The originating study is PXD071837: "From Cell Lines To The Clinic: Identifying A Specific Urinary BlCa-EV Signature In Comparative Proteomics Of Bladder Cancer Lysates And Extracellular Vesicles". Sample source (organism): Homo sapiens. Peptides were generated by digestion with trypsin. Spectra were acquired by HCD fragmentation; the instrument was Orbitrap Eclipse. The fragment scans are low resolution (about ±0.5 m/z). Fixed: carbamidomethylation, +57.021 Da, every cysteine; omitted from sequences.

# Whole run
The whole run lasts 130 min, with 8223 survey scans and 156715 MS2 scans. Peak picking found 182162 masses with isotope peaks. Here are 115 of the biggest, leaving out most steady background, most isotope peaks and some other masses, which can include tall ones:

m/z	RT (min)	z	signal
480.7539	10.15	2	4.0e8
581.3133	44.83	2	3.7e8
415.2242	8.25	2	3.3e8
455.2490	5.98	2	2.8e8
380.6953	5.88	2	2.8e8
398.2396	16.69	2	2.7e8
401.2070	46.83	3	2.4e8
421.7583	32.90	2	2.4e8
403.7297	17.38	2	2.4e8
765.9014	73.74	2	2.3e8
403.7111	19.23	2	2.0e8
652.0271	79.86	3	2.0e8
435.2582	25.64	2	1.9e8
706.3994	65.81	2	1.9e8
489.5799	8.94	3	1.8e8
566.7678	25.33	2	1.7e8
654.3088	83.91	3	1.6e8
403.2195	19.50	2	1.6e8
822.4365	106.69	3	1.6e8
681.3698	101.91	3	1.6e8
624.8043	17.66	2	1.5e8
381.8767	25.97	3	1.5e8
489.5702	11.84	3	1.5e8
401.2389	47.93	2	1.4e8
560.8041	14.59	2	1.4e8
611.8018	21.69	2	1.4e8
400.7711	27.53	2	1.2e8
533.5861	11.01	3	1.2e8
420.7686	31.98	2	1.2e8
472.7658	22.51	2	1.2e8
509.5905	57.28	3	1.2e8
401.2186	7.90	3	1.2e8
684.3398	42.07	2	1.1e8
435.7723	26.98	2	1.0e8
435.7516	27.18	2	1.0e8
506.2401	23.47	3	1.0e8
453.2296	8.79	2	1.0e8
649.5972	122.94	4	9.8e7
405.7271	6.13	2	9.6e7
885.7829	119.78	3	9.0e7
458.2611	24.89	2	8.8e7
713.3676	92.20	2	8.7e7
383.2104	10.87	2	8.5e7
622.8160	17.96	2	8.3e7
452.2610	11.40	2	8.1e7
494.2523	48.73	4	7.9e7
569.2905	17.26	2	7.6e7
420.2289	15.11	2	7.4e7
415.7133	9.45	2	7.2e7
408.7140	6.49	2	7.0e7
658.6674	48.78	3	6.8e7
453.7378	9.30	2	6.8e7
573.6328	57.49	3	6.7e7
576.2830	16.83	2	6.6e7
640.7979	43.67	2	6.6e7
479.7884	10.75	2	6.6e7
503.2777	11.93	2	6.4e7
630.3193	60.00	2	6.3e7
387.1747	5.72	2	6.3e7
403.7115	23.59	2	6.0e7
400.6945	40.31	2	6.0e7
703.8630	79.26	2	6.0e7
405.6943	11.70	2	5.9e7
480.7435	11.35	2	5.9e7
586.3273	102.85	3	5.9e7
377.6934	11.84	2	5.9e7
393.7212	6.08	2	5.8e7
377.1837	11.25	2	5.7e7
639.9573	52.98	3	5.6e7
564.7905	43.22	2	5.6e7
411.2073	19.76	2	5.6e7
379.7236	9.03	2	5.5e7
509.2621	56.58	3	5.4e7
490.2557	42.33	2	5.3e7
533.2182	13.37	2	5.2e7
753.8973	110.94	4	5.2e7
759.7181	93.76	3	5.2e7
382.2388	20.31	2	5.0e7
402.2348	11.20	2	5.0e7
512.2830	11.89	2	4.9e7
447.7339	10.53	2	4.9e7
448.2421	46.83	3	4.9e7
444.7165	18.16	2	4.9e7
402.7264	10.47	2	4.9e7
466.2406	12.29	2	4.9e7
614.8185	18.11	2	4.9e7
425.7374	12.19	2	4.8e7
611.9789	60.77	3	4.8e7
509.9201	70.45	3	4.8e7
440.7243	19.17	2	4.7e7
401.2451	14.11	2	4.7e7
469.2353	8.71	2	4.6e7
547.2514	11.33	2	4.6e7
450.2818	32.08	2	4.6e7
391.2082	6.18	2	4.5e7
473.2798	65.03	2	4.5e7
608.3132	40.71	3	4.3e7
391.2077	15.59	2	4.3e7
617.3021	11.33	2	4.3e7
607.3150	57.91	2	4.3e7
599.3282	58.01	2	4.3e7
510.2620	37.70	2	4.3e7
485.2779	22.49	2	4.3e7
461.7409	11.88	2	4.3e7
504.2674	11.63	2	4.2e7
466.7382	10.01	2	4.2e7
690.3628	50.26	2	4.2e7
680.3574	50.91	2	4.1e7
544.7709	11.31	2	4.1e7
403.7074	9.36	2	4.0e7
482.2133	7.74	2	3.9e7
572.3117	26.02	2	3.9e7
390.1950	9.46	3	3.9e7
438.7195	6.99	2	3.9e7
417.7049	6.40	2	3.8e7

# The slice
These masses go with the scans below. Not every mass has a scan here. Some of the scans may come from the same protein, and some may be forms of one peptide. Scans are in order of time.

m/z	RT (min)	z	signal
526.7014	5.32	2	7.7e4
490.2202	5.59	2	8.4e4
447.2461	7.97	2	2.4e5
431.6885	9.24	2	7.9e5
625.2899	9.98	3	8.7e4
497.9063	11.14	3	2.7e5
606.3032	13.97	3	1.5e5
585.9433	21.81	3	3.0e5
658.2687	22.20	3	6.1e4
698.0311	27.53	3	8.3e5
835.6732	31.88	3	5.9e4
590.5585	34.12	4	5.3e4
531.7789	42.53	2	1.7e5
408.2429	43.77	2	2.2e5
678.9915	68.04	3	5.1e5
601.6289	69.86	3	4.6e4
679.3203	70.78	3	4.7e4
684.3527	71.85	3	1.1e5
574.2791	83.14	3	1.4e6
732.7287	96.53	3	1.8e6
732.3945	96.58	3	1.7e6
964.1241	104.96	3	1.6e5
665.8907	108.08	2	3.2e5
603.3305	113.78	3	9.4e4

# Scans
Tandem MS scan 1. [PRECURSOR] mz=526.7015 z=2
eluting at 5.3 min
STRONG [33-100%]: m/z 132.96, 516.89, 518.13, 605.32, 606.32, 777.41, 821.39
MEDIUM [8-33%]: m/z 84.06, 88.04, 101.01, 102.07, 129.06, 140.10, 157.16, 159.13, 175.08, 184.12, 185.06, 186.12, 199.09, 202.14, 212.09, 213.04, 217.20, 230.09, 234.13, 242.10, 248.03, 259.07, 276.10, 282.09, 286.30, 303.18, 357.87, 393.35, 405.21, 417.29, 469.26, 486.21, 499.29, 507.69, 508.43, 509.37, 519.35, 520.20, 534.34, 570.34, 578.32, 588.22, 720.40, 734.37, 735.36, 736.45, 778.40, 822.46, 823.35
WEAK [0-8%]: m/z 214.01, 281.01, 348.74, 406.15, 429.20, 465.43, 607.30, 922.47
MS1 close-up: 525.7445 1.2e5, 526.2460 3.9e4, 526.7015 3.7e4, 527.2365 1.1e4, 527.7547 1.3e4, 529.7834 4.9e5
Interpretation: DCGDAEGNSK [99%]
From: mRNA cap guanine-N(7) methyltransferase (RNMT, O43148)
Identified fragments: y2 = 234.13 | y4 = 405.21 | y5 = 534.34 | y6 = 605.32 | y6++ = 303.18 | y7 = 720.40 | y8 = 777.41 | y9++ = 469.26 | b2 = 276.10 | y1-H2O = 129.06 | a1 = 88.04 | a2 = 248.03 | y6 13C = 606.32 | y8 13C = 778.40

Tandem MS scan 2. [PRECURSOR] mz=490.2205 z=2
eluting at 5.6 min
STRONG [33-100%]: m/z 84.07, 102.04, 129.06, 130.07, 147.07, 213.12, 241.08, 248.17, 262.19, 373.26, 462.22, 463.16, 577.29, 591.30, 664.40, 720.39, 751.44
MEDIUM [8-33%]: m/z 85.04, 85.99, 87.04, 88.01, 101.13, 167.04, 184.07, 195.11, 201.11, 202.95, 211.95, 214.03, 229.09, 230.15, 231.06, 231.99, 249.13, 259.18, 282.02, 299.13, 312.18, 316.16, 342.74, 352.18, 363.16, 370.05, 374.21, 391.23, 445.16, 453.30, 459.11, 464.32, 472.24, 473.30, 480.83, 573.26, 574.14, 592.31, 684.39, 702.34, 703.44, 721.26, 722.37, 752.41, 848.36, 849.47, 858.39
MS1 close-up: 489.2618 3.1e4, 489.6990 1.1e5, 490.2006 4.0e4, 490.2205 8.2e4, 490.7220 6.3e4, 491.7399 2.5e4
Interpretation: NNSSDVDTK [99%]
From: CBP80/20-dependent translation initiation factor (CTIF, O43310)
Identified fragments: y1 = 147.07 | y2 = 248.17 | y3 = 363.16 | y4 = 462.22 | y5 = 577.29 | y6 = 664.40 | y7 = 751.44 | b2 = 229.09 | b3 = 316.16 | y1-H2O = 129.06 | y8-NH3 = 848.36 | b3-NH3 = 299.13 | a1 = 87.04 | a2 = 201.11 | y4 13C = 463.16 | y7 13C = 752.41

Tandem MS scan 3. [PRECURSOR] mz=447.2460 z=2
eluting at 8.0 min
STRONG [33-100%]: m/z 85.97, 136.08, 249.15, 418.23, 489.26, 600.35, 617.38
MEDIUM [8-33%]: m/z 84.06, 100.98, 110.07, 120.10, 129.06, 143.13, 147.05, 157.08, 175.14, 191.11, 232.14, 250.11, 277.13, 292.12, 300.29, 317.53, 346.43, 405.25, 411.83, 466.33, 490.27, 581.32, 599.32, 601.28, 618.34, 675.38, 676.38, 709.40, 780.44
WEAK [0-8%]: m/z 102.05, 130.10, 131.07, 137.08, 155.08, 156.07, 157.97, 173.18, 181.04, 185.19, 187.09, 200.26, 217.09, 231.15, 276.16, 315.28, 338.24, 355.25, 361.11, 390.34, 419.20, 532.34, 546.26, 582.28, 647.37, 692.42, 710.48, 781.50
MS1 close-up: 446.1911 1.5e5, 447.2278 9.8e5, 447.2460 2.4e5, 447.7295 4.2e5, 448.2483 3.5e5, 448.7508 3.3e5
Interpretation: YLKQEGR [99%]
From: Tubulin polyglutamylase TTLL5 (TTLL5, Q6EMB2)
Identified fragments: y1 = 175.14 | y2 = 232.14 | y3 = 361.11 | y4 = 489.26 | y5 = 617.38 | b2 = 277.13 | b3 = 405.25 | y1-H2O = 157.08 | y5-H2O = 599.32 | y5-NH3 = 600.35 | a2 = 249.15 | imm L/I = 85.97 | y4 13C = 490.27 | y5-NH3 13C = 601.28 | y5 13C = 618.34

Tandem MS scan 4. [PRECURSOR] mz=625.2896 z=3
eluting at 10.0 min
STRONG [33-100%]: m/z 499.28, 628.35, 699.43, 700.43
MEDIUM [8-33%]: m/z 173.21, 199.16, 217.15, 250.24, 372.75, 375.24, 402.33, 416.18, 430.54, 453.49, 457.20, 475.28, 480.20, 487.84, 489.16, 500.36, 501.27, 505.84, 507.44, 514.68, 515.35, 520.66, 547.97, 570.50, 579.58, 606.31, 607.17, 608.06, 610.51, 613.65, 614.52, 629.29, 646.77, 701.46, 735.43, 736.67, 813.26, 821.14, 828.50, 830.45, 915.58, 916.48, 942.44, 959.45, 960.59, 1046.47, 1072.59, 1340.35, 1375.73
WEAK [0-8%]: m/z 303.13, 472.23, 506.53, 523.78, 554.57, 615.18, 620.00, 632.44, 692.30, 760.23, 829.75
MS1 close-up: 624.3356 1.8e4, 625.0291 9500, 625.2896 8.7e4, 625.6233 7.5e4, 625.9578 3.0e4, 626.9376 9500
Interpretation: QAREESEESEAEPVQR [99%]
From: HIRA-interacting protein 3 (HIRIP3, Q9BW71)
Identified fragments: y2 = 303.13 | y3 = 402.33 | y4 = 499.28 | y4++ = 250.24 | y5 = 628.35 | y6 = 699.43 | y7 = 828.50 | y8 = 915.58 | y13++ = 760.23 | b7 = 830.45 | b8 = 959.45 | b8++ = 480.20 | b9 = 1046.47 | b9++ = 523.78 | b12 = 1375.73 | b8-NH3 = 942.44 | y4 13C = 500.36 | y5 13C = 629.29 | y8 13C = 916.48 | b8 13C = 960.59

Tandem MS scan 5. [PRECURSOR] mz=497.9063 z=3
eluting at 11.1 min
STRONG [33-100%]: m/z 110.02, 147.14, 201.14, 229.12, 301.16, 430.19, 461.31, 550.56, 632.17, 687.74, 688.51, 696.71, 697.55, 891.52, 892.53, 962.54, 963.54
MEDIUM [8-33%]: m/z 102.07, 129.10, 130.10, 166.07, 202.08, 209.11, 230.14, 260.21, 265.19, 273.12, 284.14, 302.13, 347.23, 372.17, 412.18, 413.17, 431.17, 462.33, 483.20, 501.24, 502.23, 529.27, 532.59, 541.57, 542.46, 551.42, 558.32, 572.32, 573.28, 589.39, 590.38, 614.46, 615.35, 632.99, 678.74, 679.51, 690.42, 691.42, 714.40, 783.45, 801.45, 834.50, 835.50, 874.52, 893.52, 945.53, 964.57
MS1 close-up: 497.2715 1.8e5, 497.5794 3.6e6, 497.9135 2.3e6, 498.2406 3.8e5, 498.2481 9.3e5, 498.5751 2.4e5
Interpretation: VEYHAGGSTQN[Deamidated]SIK [60%]; alternatively VEYHAGGSTQ[Deamidated]NSIK [35%]
The peaks do not settle the modification site.
From: Adenosine kinase (ADK, P55263)
Identified fragments for the leading candidate: y1 = 147.14 | y2 = 260.21 | y3 = 347.23 | y8 = 835.50 | y9 = 892.53 | y10 = 963.54 | y11++ = 550.56 | y12++ = 632.17 | y13++ = 696.71 | b2 = 229.12 | b4 = 529.27 | b4++ = 265.19 | b7 = 714.40 | b8 = 801.45 | y1-H2O = 129.10 | y1-NH3 = 130.10 | a2 = 201.14 | y5-H2O or a5 = 572.32 | imm H = 110.02 | y9 13C = 893.52 | y10 13C = 964.57

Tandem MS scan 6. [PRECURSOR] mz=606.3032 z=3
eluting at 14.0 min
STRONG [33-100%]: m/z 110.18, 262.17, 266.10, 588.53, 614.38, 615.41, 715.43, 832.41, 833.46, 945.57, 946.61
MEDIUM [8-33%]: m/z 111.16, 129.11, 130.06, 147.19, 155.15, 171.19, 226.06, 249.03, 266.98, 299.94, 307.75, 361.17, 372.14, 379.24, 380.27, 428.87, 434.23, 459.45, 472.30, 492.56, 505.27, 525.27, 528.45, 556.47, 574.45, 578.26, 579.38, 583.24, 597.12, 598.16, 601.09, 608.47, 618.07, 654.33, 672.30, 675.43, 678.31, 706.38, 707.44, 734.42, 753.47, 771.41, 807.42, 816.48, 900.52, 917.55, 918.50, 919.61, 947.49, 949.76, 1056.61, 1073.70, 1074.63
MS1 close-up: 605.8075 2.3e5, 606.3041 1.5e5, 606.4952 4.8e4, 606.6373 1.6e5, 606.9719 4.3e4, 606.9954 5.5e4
Interpretation: EKDEVAVETTTPQQNK [99%]
From: CBP80/20-dependent translation initiation factor (CTIF, O43310)
Identified fragments: y1 = 147.19 | y5 = 614.38 | y5++ = 307.75 | y6 = 715.43 | y7 = 816.48 | y8 = 917.55 | y8++ = 459.45 | b6 = 672.30 | b7 = 771.41 | b8 = 900.52 | y1-H2O = 129.11 | y3-NH3 = 372.14 | b5-H2O = 583.24 | b6-H2O = 654.33 | b7-H2O = 753.47 | y5 13C = 615.41

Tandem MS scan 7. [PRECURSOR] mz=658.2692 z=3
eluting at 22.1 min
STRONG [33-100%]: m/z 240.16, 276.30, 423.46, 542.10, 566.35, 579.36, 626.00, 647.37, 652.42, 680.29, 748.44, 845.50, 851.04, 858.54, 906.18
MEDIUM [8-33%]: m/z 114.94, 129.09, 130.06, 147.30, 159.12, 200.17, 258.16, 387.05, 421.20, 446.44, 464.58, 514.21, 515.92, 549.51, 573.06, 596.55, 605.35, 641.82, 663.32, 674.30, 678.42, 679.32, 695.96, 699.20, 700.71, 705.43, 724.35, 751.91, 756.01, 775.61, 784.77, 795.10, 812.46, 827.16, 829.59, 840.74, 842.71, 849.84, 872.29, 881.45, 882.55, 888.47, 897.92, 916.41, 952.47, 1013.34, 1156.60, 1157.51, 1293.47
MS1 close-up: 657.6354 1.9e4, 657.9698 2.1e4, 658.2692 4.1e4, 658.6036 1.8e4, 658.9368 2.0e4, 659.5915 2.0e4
Interpretation: EQFCDHPLEHCEDTR [99%]
From: Ankyrin repeat and SOCS box protein 1 (ASB1, Q9Y576)
Identified fragments: y2 = 276.30 | y12++ = 784.77 | y13++ = 858.54 | b2 = 258.16 | b8++ = 514.21 | y11-H2O++ = 695.96 | b2-H2O = 240.16 | y10++ or b10++ = 647.37 | y5-NH3 or b5-NH3 = 663.32 | y5 or b5 = 680.29 | y9 or b9 = 1156.60 | b10 or y10 = 1293.47 | precursor-H2O+++ = 652.42

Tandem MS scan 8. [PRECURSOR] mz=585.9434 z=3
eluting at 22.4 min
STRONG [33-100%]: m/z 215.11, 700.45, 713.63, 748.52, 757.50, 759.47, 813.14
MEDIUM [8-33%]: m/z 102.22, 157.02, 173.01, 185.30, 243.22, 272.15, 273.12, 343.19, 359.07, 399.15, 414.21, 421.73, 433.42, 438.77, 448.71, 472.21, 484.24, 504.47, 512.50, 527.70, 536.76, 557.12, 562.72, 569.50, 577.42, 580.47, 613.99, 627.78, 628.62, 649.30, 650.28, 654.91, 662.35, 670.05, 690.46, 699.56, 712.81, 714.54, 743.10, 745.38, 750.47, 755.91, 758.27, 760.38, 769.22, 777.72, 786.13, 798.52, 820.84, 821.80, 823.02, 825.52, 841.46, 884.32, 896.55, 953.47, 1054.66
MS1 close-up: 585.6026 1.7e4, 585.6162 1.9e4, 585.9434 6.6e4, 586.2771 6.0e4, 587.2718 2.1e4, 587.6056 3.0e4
Interpretation: LEDTAGDTGHSSLEAPR [99%]
From: CBP80/20-dependent translation initiation factor (CTIF, O43310)
Identified fragments: y2 = 272.15 | y3 = 343.19 | y4 = 472.21 | y7 = 759.47 | y8 = 896.55 | y8++ = 448.71 | y9 = 953.47 | y10 = 1054.66 | y10++ = 527.70 | y12++ = 613.99 | y13++ = 649.30 | y13+++ = 433.42 | y15++ = 757.50 | y16++ = 821.80 | b2 = 243.22 | b15++ = 743.10 | y15-H2O++ = 748.52 | a2 = 215.11 | y7 13C = 760.38

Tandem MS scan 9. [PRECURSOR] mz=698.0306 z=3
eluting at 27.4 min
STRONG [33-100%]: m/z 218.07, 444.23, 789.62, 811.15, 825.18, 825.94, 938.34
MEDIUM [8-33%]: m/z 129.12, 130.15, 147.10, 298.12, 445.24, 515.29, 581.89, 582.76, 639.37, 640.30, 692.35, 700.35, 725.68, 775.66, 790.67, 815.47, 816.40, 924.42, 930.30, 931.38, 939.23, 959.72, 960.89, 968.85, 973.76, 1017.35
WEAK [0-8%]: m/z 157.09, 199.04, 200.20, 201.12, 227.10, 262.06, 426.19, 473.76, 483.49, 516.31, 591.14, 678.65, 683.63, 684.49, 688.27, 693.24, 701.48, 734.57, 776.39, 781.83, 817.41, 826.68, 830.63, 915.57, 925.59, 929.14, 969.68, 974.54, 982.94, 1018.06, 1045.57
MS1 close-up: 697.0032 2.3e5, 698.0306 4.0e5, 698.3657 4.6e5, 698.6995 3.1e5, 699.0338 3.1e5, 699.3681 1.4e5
Interpretation: RPLRPQVVTDDDGQAPEAK [99%]
From: Adipocyte plasma membrane-associated protein (APMAP, Q9HDC9)
Identified fragments: y1 = 147.10 | y2 = 218.07 | y4 = 444.23 | y5 = 515.29 | y7 = 700.35 | y8 = 815.47 | y9 = 930.30 | y10 = 1045.57 | y18++ = 968.85 | b8++ = 473.76 | b10++ = 581.89 | b11++ = 639.37 | b13++ = 725.68 | b14++ = 789.62 | b15++ = 825.18 | b17++ = 938.34 | b18++ = 973.76 | y2-H2O = 200.20 | y4-H2O = 426.19 | y15-H2O++ = 776.39 | a1 or y1-H2O = 129.12 | b15-NH3++ or b15-H2O++ = 816.40 | precursor-H2O+++ = 692.35 | y4 13C = 445.24 | y5 13C = 516.31 | y7 13C = 701.48 | y9 13C = 931.38

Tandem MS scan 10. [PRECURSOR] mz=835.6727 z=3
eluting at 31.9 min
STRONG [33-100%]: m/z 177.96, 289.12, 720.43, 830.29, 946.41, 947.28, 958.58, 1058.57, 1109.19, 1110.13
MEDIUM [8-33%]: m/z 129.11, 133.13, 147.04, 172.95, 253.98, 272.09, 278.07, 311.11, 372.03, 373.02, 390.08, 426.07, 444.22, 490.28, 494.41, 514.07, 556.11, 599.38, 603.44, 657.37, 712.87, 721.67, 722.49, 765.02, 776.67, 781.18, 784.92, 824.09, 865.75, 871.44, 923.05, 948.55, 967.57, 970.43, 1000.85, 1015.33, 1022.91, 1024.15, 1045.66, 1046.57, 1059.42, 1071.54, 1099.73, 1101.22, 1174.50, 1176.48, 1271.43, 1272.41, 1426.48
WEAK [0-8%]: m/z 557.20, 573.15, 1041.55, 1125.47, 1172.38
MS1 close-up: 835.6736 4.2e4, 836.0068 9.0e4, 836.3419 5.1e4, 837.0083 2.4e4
Interpretation: CQTAEADSESDHEVPEPESEMK [99%]
From: Condensin complex subunit 3 (NCAPG, Q9BPX3)
Identified fragments: y1 = 147.04 | y2 = 278.07 | y4 = 494.41 | y6 = 720.43 | y8 = 946.41 | y9 = 1045.66 | y10 = 1174.50 | y12 = 1426.48 | y15++ = 865.75 | y16++ = 923.05 | y17++ = 958.58 | y18++ = 1022.91 | y19++ = 1058.57 | y20++ = 1109.19 | b2 = 289.12 | b3 = 390.08 | y1-H2O = 129.11 | b2-NH3 = 272.09 | b4-NH3 = 444.22 | b5-NH3 = 573.15 | b11-H2O = 1176.48 | b12-H2O++ = 657.37 | a1 = 133.13 | y8 13C = 947.28 | y9 13C = 1046.57

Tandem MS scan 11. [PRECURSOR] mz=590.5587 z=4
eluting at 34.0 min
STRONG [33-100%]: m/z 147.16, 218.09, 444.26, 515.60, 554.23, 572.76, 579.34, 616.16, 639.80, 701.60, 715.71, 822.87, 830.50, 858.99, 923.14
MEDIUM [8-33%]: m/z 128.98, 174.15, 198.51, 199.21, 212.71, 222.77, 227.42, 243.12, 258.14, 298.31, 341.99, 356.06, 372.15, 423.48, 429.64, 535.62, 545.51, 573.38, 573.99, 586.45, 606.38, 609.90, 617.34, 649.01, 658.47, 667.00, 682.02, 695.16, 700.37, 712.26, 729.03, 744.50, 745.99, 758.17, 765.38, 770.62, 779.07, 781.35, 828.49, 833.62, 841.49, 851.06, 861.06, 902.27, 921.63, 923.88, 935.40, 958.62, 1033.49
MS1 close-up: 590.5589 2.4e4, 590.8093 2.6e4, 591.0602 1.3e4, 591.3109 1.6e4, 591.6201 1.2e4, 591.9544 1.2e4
Relative to scan 9, the neutral mass is about 267.14 Da heavier. Recurring here: that scan's y1, y2, y4 and y7. Shifted by that mass, divided by the ion's charge: scan 9's b10++ to 715.71 (b12++ here), b13++ to 858.99 (b15++ here), b14++ to 923.14 (b16++ here), b15++ to 958.62 (b17++ here).
Interpretation: [Gln->pyro-Glu]-QRRPLRPQVVTDDDGQAPEAK [99%]
From: Adipocyte plasma membrane-associated protein (APMAP, Q9HDC9)
Identified fragments: y1 = 147.16 | y2 = 218.09 | y3++ = 174.15 | y4 = 444.26 | y4++ = 222.77 | y5++ = 258.14 | y7 = 700.37 | b3++ = 212.71 | b12++ = 715.71 | b13+++ = 515.60 | b14++ = 830.50 | b14+++ = 554.23 | b15++ = 858.99 | b16++ = 923.14 | b17++ = 958.62 | b11-H2O++ = 649.01 | a5 = 606.38

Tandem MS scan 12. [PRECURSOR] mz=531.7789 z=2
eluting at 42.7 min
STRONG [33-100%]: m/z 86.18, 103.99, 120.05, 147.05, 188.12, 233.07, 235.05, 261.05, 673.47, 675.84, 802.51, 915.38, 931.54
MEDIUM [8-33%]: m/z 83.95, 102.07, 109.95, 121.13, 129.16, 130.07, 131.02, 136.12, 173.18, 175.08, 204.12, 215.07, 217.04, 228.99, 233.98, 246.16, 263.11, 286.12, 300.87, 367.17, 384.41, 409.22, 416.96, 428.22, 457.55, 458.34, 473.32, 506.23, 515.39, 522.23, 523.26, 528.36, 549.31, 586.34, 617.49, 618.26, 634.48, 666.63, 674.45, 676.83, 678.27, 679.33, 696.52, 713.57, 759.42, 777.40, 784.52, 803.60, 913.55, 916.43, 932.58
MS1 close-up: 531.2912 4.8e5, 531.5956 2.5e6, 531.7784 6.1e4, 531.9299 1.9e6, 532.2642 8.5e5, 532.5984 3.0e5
Interpretation: MEESLNIVK [99%]
From: Vacuolar fusion protein CCZ1 homolog (CCZ1, P86791)
Identified fragments: y1 = 147.05 | y2 = 246.16 | y4 = 473.32 | y5 = 586.34 | y6 = 673.47 | y7 = 802.51 | y8 = 931.54 | b2 = 261.05 | y1-H2O = 129.16 | y1-NH3 = 130.07 | y8-H2O = 913.55 | a2 = 233.07 | precursor-H2O++ = 523.26 | imm L/I = 86.18 | y6 13C = 674.45 | y7 13C = 803.60 | y8 13C = 932.58

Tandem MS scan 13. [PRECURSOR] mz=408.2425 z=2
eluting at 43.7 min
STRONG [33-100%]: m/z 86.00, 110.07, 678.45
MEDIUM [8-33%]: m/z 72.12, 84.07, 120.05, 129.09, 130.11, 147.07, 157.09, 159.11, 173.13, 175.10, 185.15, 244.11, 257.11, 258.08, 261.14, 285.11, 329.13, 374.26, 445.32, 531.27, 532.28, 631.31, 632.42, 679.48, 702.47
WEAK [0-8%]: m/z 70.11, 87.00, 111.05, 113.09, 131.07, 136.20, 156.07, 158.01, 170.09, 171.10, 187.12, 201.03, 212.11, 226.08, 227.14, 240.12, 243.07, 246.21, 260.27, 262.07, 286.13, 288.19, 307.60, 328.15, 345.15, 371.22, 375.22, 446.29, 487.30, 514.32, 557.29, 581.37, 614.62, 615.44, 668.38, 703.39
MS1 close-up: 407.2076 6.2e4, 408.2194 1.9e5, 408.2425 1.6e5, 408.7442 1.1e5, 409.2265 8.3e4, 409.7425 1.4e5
Interpretation: IAWALNK [95%]
From: SR-related and CTD-associated factor 8 (SCAF8, Q9UPN6) (or a close relative)
Identified fragments: y1 = 147.07 | y2 = 261.14 | y3 = 374.26 | y4 = 445.32 | y5 = 631.31 | y6 = 702.47 | b2 = 185.15 | b3 = 371.22 | y1-H2O = 129.09 | y2-NH3 = 244.11 | a2 = 157.09 | imm W = 159.11 | y3 13C = 375.22 | y4 13C = 446.29 | y5 13C = 632.42 | y6 13C = 703.39

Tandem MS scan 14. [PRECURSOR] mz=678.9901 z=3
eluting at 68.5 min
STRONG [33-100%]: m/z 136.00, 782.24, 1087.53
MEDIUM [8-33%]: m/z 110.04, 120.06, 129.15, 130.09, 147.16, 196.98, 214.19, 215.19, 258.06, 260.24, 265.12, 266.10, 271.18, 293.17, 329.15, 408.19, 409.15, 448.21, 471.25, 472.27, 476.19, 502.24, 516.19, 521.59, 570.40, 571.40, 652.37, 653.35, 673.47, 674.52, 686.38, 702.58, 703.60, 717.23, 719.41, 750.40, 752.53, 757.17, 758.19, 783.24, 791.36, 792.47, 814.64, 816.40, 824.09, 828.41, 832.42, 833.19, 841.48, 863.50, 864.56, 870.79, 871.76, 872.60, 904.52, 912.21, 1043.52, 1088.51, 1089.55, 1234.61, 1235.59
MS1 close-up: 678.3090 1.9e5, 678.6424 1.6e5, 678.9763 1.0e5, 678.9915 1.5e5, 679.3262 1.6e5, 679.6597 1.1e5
Interpretation: VNGTTPCAFPTHYEEALK [99%]
From: Melanoma-associated antigen B2 (MAGEB2, O15479)
Identified fragments: y1 = 147.16 | y2 = 260.24 | y6 = 752.53 | y9 = 1087.53 | y10 = 1234.61 | y11++ = 653.35 | y13++ = 782.24 | y14++ = 832.42 | b2 = 214.19 | b3 = 271.18 | b6 = 570.40 | y1-H2O = 129.15 | imm H = 110.04 | imm F = 120.06 | imm Y = 136.00 | y9 13C = 1088.51 | y10 13C = 1235.59

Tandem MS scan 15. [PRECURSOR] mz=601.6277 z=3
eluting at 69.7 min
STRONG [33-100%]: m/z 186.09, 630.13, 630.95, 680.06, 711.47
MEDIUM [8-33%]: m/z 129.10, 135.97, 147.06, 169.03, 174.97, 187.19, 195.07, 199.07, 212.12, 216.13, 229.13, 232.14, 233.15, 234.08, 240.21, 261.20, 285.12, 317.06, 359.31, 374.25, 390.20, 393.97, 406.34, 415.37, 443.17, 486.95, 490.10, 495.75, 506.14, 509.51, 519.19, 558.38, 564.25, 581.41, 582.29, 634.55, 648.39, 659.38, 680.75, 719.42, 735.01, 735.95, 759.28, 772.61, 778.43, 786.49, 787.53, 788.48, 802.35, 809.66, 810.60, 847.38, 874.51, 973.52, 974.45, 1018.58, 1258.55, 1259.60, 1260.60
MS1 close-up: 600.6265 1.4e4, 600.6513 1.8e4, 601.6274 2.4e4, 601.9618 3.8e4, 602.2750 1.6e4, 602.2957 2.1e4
Interpretation: GQVPYPGMSNHEAFLR [99%]
From: Protein-tyrosine kinase 6 (PTK6, Q13882)
Identified fragments: y1 = 174.97 | y4 = 506.14 | y8 = 973.52 | y10++ = 581.41 | y11 = 1258.55 | y11++ = 630.13 | y12++ = 711.47 | y14++ = 809.66 | b2 = 186.09 | b3 = 285.12 | b2-NH3 = 169.03 | imm Y = 135.97 | y11 13C = 1259.60

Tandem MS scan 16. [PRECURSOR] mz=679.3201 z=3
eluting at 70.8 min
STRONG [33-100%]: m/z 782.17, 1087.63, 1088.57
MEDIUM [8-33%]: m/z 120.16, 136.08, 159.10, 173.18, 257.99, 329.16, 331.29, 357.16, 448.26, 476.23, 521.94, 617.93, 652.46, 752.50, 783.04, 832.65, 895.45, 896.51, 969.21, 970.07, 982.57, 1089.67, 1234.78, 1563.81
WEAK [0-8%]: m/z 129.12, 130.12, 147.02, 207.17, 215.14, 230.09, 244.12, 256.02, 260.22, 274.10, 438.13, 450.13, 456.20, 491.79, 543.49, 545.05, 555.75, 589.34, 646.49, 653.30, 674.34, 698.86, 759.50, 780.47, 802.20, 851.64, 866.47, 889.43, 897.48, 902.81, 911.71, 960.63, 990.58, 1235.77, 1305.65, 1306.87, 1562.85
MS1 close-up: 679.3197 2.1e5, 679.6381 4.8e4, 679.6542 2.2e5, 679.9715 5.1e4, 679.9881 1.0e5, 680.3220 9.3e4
Compared with scan 14, the neutral mass is about 0.99 Da heavier. The peaks in common include that scan's y1, y2, y6, y9, y10, y13++ and y14++.
Interpretation: VN[Deamidated]GTTPCAFPTHYEEALK [98%]
From: Melanoma-associated antigen B2 (MAGEB2, O15479)
Identified fragments: y1 = 147.02 | y2 = 260.22 | y3 = 331.29 | y5 = 589.34 | y6 = 752.50 | y7 = 889.43 | y8 = 990.58 | y9 = 1087.63 | y10 = 1234.78 | y10++ = 617.93 | y11 = 1305.65 | y13 = 1562.85 | y13++ = 782.17 | y13+++ = 521.94 | y14++ = 832.65 | y16++ = 911.71 | y17++ = 969.21 | y17+++ = 646.49 | b2 = 215.14 | y1-H2O = 129.12 | y1-NH3 = 130.12 | b5-H2O = 456.20 | a3 = 244.12 | imm F = 120.16 | imm Y = 136.08 | y9 13C = 1088.57 | y10 13C = 1235.77

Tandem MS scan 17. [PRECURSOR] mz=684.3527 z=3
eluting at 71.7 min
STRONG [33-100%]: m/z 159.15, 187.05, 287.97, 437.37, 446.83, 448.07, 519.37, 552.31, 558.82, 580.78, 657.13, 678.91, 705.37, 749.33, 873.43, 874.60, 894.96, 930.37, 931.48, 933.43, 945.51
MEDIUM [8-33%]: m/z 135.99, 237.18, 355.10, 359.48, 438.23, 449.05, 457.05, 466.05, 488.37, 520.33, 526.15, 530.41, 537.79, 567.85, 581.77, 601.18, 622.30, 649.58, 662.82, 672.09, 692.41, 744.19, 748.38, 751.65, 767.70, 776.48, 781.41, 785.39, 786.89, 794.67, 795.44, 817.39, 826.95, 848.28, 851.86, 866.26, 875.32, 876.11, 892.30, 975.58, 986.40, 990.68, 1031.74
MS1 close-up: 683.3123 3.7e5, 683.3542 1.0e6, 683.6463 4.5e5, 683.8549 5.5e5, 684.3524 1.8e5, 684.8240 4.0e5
Interpretation: AARAPPAAPAAEEPGNPGGPPR [90%]
From: Isoform 2 of NHS-like protein 3 (NHSL3, Q9P206-2)
Identified fragments: y8 = 751.65 | y9 = 848.28 | y21++ = 990.68 | b11 = 945.51 | b12++ = 537.79 | b9-H2O or b17++ = 785.39

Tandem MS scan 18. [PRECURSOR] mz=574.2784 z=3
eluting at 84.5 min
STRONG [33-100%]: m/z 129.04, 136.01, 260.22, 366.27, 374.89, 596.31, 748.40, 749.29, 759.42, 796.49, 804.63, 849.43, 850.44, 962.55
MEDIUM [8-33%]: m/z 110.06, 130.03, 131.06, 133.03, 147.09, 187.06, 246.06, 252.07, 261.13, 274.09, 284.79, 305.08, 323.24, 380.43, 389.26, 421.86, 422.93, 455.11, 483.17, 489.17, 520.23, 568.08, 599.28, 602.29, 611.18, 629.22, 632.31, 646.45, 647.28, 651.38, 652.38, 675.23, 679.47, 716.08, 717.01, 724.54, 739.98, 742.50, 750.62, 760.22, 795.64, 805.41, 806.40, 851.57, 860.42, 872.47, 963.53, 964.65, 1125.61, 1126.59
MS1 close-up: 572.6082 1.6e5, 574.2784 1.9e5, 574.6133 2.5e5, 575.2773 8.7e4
Interpretation: ICANHYITPMMELK [99%]
From: Ran-specific GTPase-activating protein (RANBP1, P43487)
Identified fragments: y1 = 147.09 | y2 = 260.22 | y3 = 389.26 | y4 = 520.23 | y5 = 651.38 | y6 = 748.40 | y6++ = 374.89 | y7 = 849.43 | y8 = 962.55 | y9 = 1125.61 | y10++ = 632.31 | y10+++ = 421.86 | y12++ = 724.54 | y13++ = 804.63 | b2 = 274.09 | b5 = 596.31 | b6 = 759.42 | b6++ = 380.43 | b7 = 872.47 | y1-H2O = 129.04 | a2 = 246.06 | imm H = 110.06 | imm Y = 136.01 | y6 13C = 749.29 | y7 13C = 850.44 | y8 13C = 963.53

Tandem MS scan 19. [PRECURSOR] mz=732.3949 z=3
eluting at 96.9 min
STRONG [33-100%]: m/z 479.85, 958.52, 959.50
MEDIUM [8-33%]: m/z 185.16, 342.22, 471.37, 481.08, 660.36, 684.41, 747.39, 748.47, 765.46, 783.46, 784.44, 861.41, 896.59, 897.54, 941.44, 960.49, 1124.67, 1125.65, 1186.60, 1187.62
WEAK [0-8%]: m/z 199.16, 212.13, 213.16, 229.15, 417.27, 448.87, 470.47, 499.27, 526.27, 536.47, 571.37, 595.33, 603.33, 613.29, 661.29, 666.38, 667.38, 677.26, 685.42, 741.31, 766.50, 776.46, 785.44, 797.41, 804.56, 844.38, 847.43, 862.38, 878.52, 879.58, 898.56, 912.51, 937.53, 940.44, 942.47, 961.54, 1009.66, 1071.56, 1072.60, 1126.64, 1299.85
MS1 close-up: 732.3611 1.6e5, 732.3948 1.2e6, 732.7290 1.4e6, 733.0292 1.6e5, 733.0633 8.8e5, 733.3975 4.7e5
Interpretation: LVGQGASAVLLDLPNSGGEAQAK [99%]
From: 3-hydroxyacyl-CoA dehydrogenase type-2 (HSD17B10, Q99714)
Identified fragments: y4 = 417.27 | y6 = 603.33 | y7 = 660.36 | y8 = 747.39 | y9 = 861.41 | y10 = 958.52 | y10++ = 479.85 | y11 = 1071.56 | y11++ = 536.47 | y12 = 1186.60 | b6 = 526.27 | b7 = 613.29 | b8 = 684.41 | b9 = 783.46 | b10 = 896.59 | b11 = 1009.66 | b12 = 1124.67 | y9-NH3 = 844.38 | y10-H2O = 940.44 | y10-NH3 = 941.44 | b7-H2O = 595.33 | b8-H2O = 666.38 | b9-H2O = 765.46 | b10-H2O = 878.52 | a2 = 185.16 | y7 13C = 661.29 | b8 13C = 685.42 | y8 13C = 748.47 | b9 13C = 784.44 | y9 13C = 862.38 | b10 13C = 897.54 | y10-NH3 13C = 942.47 | y10 13C = 959.50 | y11 13C = 1072.60 | b12 13C = 1125.65 | y12 13C = 1187.62

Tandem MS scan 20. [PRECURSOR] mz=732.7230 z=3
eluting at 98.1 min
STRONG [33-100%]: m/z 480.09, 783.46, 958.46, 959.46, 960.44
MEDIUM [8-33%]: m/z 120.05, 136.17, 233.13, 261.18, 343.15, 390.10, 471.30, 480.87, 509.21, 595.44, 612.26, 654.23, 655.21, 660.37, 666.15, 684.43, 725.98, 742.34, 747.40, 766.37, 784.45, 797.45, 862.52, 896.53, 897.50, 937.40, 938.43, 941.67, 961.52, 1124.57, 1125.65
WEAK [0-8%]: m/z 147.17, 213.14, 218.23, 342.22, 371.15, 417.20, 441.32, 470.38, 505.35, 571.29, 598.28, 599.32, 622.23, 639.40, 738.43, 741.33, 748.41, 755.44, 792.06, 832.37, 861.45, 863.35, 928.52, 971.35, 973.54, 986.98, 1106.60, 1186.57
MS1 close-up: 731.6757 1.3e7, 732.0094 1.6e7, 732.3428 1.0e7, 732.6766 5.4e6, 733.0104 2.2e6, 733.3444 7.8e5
Against scan 19, this peptide measures about 0.98 Da heavier. Recurring here: scan 19's b8, b9, b10, b12, y4, y7, y8 and y10++.
Interpretation: LVGQGASAVLLDLPN[Deamidated]SGGEAQAK [98%]
From: 3-hydroxyacyl-CoA dehydrogenase type-2 (HSD17B10, Q99714)
Identified fragments: y1 = 147.17 | y2 = 218.23 | y4 = 417.20 | y7 = 660.37 | y8 = 747.40 | y10 = 959.46 | y10++ = 480.09 | b2 = 213.14 | b8 = 684.43 | b9 = 783.46 | b10 = 896.53 | b11++ = 505.35 | b12 = 1124.57 | b17++ = 797.45 | b6-NH3 = 509.21 | b7-H2O = 595.44 | b9-NH3 = 766.37 | b12-H2O = 1106.60 | a9 = 755.44 | y9 or y18-H2O++ = 862.52 | y8 13C = 748.41 | b9 13C = 784.45 | b10 13C = 897.50 | y10 13C = 960.44

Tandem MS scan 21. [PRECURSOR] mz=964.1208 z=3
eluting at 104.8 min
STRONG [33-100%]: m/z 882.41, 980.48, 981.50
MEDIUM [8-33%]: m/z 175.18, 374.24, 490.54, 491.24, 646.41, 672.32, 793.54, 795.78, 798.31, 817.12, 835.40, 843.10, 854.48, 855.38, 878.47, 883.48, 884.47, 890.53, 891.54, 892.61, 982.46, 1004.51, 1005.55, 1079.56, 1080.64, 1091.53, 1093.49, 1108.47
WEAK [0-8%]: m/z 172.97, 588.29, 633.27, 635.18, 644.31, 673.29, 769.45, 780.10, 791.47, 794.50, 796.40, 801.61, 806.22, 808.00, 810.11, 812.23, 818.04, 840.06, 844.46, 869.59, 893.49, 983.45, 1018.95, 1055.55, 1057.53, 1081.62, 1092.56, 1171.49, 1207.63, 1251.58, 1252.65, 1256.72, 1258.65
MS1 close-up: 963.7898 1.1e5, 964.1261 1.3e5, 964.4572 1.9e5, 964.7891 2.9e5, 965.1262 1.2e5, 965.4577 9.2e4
Interpretation: SLTTECHLLDSPGLNCSNPFTQLER at M+1 [45%]; alternatively SLTTECHLLDSPGLN[Deamidated]CSNPFTQLER [10%]; alternatively none of these [45%]
The extra dalton could be deamidation or an isotope peak.
From: Disks large-associated protein 5 (DLGAP5, Q15398), if the peptide is right
Identified fragments for the leading candidate: y1 = 175.18 | y5 = 646.41 | y6 = 793.54 | y7 = 890.53 | y8 = 1004.51 | y9 = 1091.53 | y10 = 1251.58 | y14++ = 817.12 | b9 = 1055.55 | y14-H2O++ = 808.00 | y6 13C = 794.50 | y7 13C = 891.54 | y9 13C = 1092.56

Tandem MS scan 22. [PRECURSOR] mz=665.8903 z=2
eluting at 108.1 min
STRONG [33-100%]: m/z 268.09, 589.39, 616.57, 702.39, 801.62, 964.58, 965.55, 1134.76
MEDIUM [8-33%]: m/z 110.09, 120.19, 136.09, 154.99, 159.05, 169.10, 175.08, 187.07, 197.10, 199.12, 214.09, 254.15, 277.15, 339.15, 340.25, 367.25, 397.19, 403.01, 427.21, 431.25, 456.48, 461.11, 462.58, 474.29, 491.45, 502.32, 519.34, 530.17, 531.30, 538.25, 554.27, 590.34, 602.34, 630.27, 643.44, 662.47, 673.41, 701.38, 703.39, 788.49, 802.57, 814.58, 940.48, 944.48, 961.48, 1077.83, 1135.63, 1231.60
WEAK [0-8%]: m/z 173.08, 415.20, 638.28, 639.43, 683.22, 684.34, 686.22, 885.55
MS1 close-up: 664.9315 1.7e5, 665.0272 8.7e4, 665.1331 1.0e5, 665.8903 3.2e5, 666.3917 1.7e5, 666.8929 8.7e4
Interpretation: VPGLYVIDSIVR [99%]
From: SR-related and CTD-associated factor 8 (SCAF8, Q9UPN6) (or a close relative)
Identified fragments: y1 = 175.08 | y4 = 474.29 | y5 = 589.39 | y6 = 702.39 | y7 = 801.62 | y8 = 964.58 | y10 = 1134.76 | y11 = 1231.60 | y11++ = 616.57 | b2 = 197.10 | b3 = 254.15 | b4 = 367.25 | b5 = 530.17 | b9 = 944.48 | a2 = 169.10 | a5 = 502.32 | imm Y = 136.09 | y5 13C = 590.34 | y7 13C = 802.57 | y8 13C = 965.55 | y10 13C = 1135.63

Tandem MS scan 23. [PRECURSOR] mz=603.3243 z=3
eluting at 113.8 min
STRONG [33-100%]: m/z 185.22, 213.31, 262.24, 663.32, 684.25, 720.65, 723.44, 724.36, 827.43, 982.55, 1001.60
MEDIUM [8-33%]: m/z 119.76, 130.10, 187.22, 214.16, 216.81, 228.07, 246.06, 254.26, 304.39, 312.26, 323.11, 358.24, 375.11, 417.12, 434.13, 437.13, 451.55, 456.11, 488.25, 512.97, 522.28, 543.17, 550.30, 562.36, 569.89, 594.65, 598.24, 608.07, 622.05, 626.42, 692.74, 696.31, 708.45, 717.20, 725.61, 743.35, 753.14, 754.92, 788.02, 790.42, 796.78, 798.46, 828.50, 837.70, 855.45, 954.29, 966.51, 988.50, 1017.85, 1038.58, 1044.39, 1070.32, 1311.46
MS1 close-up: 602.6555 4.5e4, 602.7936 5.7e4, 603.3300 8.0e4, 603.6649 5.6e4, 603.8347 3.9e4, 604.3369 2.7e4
Interpretation: VLVLCLQQMNSFLSR [99%]
From: Exocyst complex component 3 (EXOC3, O60645)
Identified fragments: y2 = 262.24 | y4 = 522.28 | y6 = 723.44 | y8 = 982.55 | y11++ = 692.74 | y13++ = 798.46 | b2 = 213.31 | b3 = 312.26 | y3-NH3 = 358.24 | b12-H2O++ = 708.45 | a2 = 185.22 | y6 13C = 724.36

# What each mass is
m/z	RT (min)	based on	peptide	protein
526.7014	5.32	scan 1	DCGDAEGNSK	RNMT
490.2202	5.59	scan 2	NNSSDVDTK	CTIF
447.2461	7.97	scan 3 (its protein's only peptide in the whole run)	YLKQEGR	TTLL5 (rests on one peptide)
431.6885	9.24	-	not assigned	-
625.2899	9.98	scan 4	QAREESEESEAEPVQR	HIRIP3
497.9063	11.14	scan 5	VEYHAGGSTQN[Deamidated]SIK (site uncertain)	ADK
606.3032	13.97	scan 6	EKDEVAVETTTPQQNK	CTIF
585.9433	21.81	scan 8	LEDTAGDTGHSSLEAPR	CTIF
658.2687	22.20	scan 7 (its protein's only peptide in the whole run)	EQFCDHPLEHCEDTR	ASB1 (rests on one peptide)
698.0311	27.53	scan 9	RPLRPQVVTDDDGQAPEAK	APMAP
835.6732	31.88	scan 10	CQTAEADSESDHEVPEPESEMK	NCAPG
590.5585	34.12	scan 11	[Gln->pyro-Glu]-QRRPLRPQVVTDDDGQAPEAK	APMAP
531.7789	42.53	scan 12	MEESLNIVK	CCZ1
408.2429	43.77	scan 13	IAWALNK	SCAF8 (or a close relative)
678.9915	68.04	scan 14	VNGTTPCAFPTHYEEALK	MAGEB2
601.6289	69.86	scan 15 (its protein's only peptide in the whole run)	GQVPYPGMSNHEAFLR	PTK6 (rests on one peptide)
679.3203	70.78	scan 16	VN[Deamidated]GTTPCAFPTHYEEALK	MAGEB2
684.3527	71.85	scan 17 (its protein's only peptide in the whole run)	AARAPPAAPAAEEPGNPGGPPR	NHSL3 (rests on one peptide)
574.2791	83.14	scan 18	ICANHYITPMMELK	RANBP1
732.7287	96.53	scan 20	LVGQGASAVLLDLPN[Deamidated]SGGEAQAK	HSD17B10
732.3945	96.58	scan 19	LVGQGASAVLLDLPNSGGEAQAK	HSD17B10
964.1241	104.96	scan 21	SLTTECHLLDSPGLNCSNPFTQLER at M+1 (only a guess)	DLGAP5, if the peptide is right
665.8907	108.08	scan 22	VPGLYVIDSIVR	SCAF8 (or a close relative)
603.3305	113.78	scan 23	VLVLCLQQMNSFLSR	EXOC3

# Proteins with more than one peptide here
- Scans 2, 6 and 8: 3 peptides of CBP80/20-dependent translation initiation factor (CTIF, O43310). These scans cover residues 282-298, 356-371 and 384-392 of its 598 residues.
- Scans 9 and 11: 2 peptides of Adipocyte plasma membrane-associated protein (APMAP, Q9HDC9). These scans cover residues 9-29 of its 416 residues.
- Scans 13 and 22: 2 peptides of SR-related and CTD-associated factor 8 (SCAF8, Q9UPN6). These scans cover residues 60-71 and 546-552 of its 1271 residues. Each could also come from a close relative.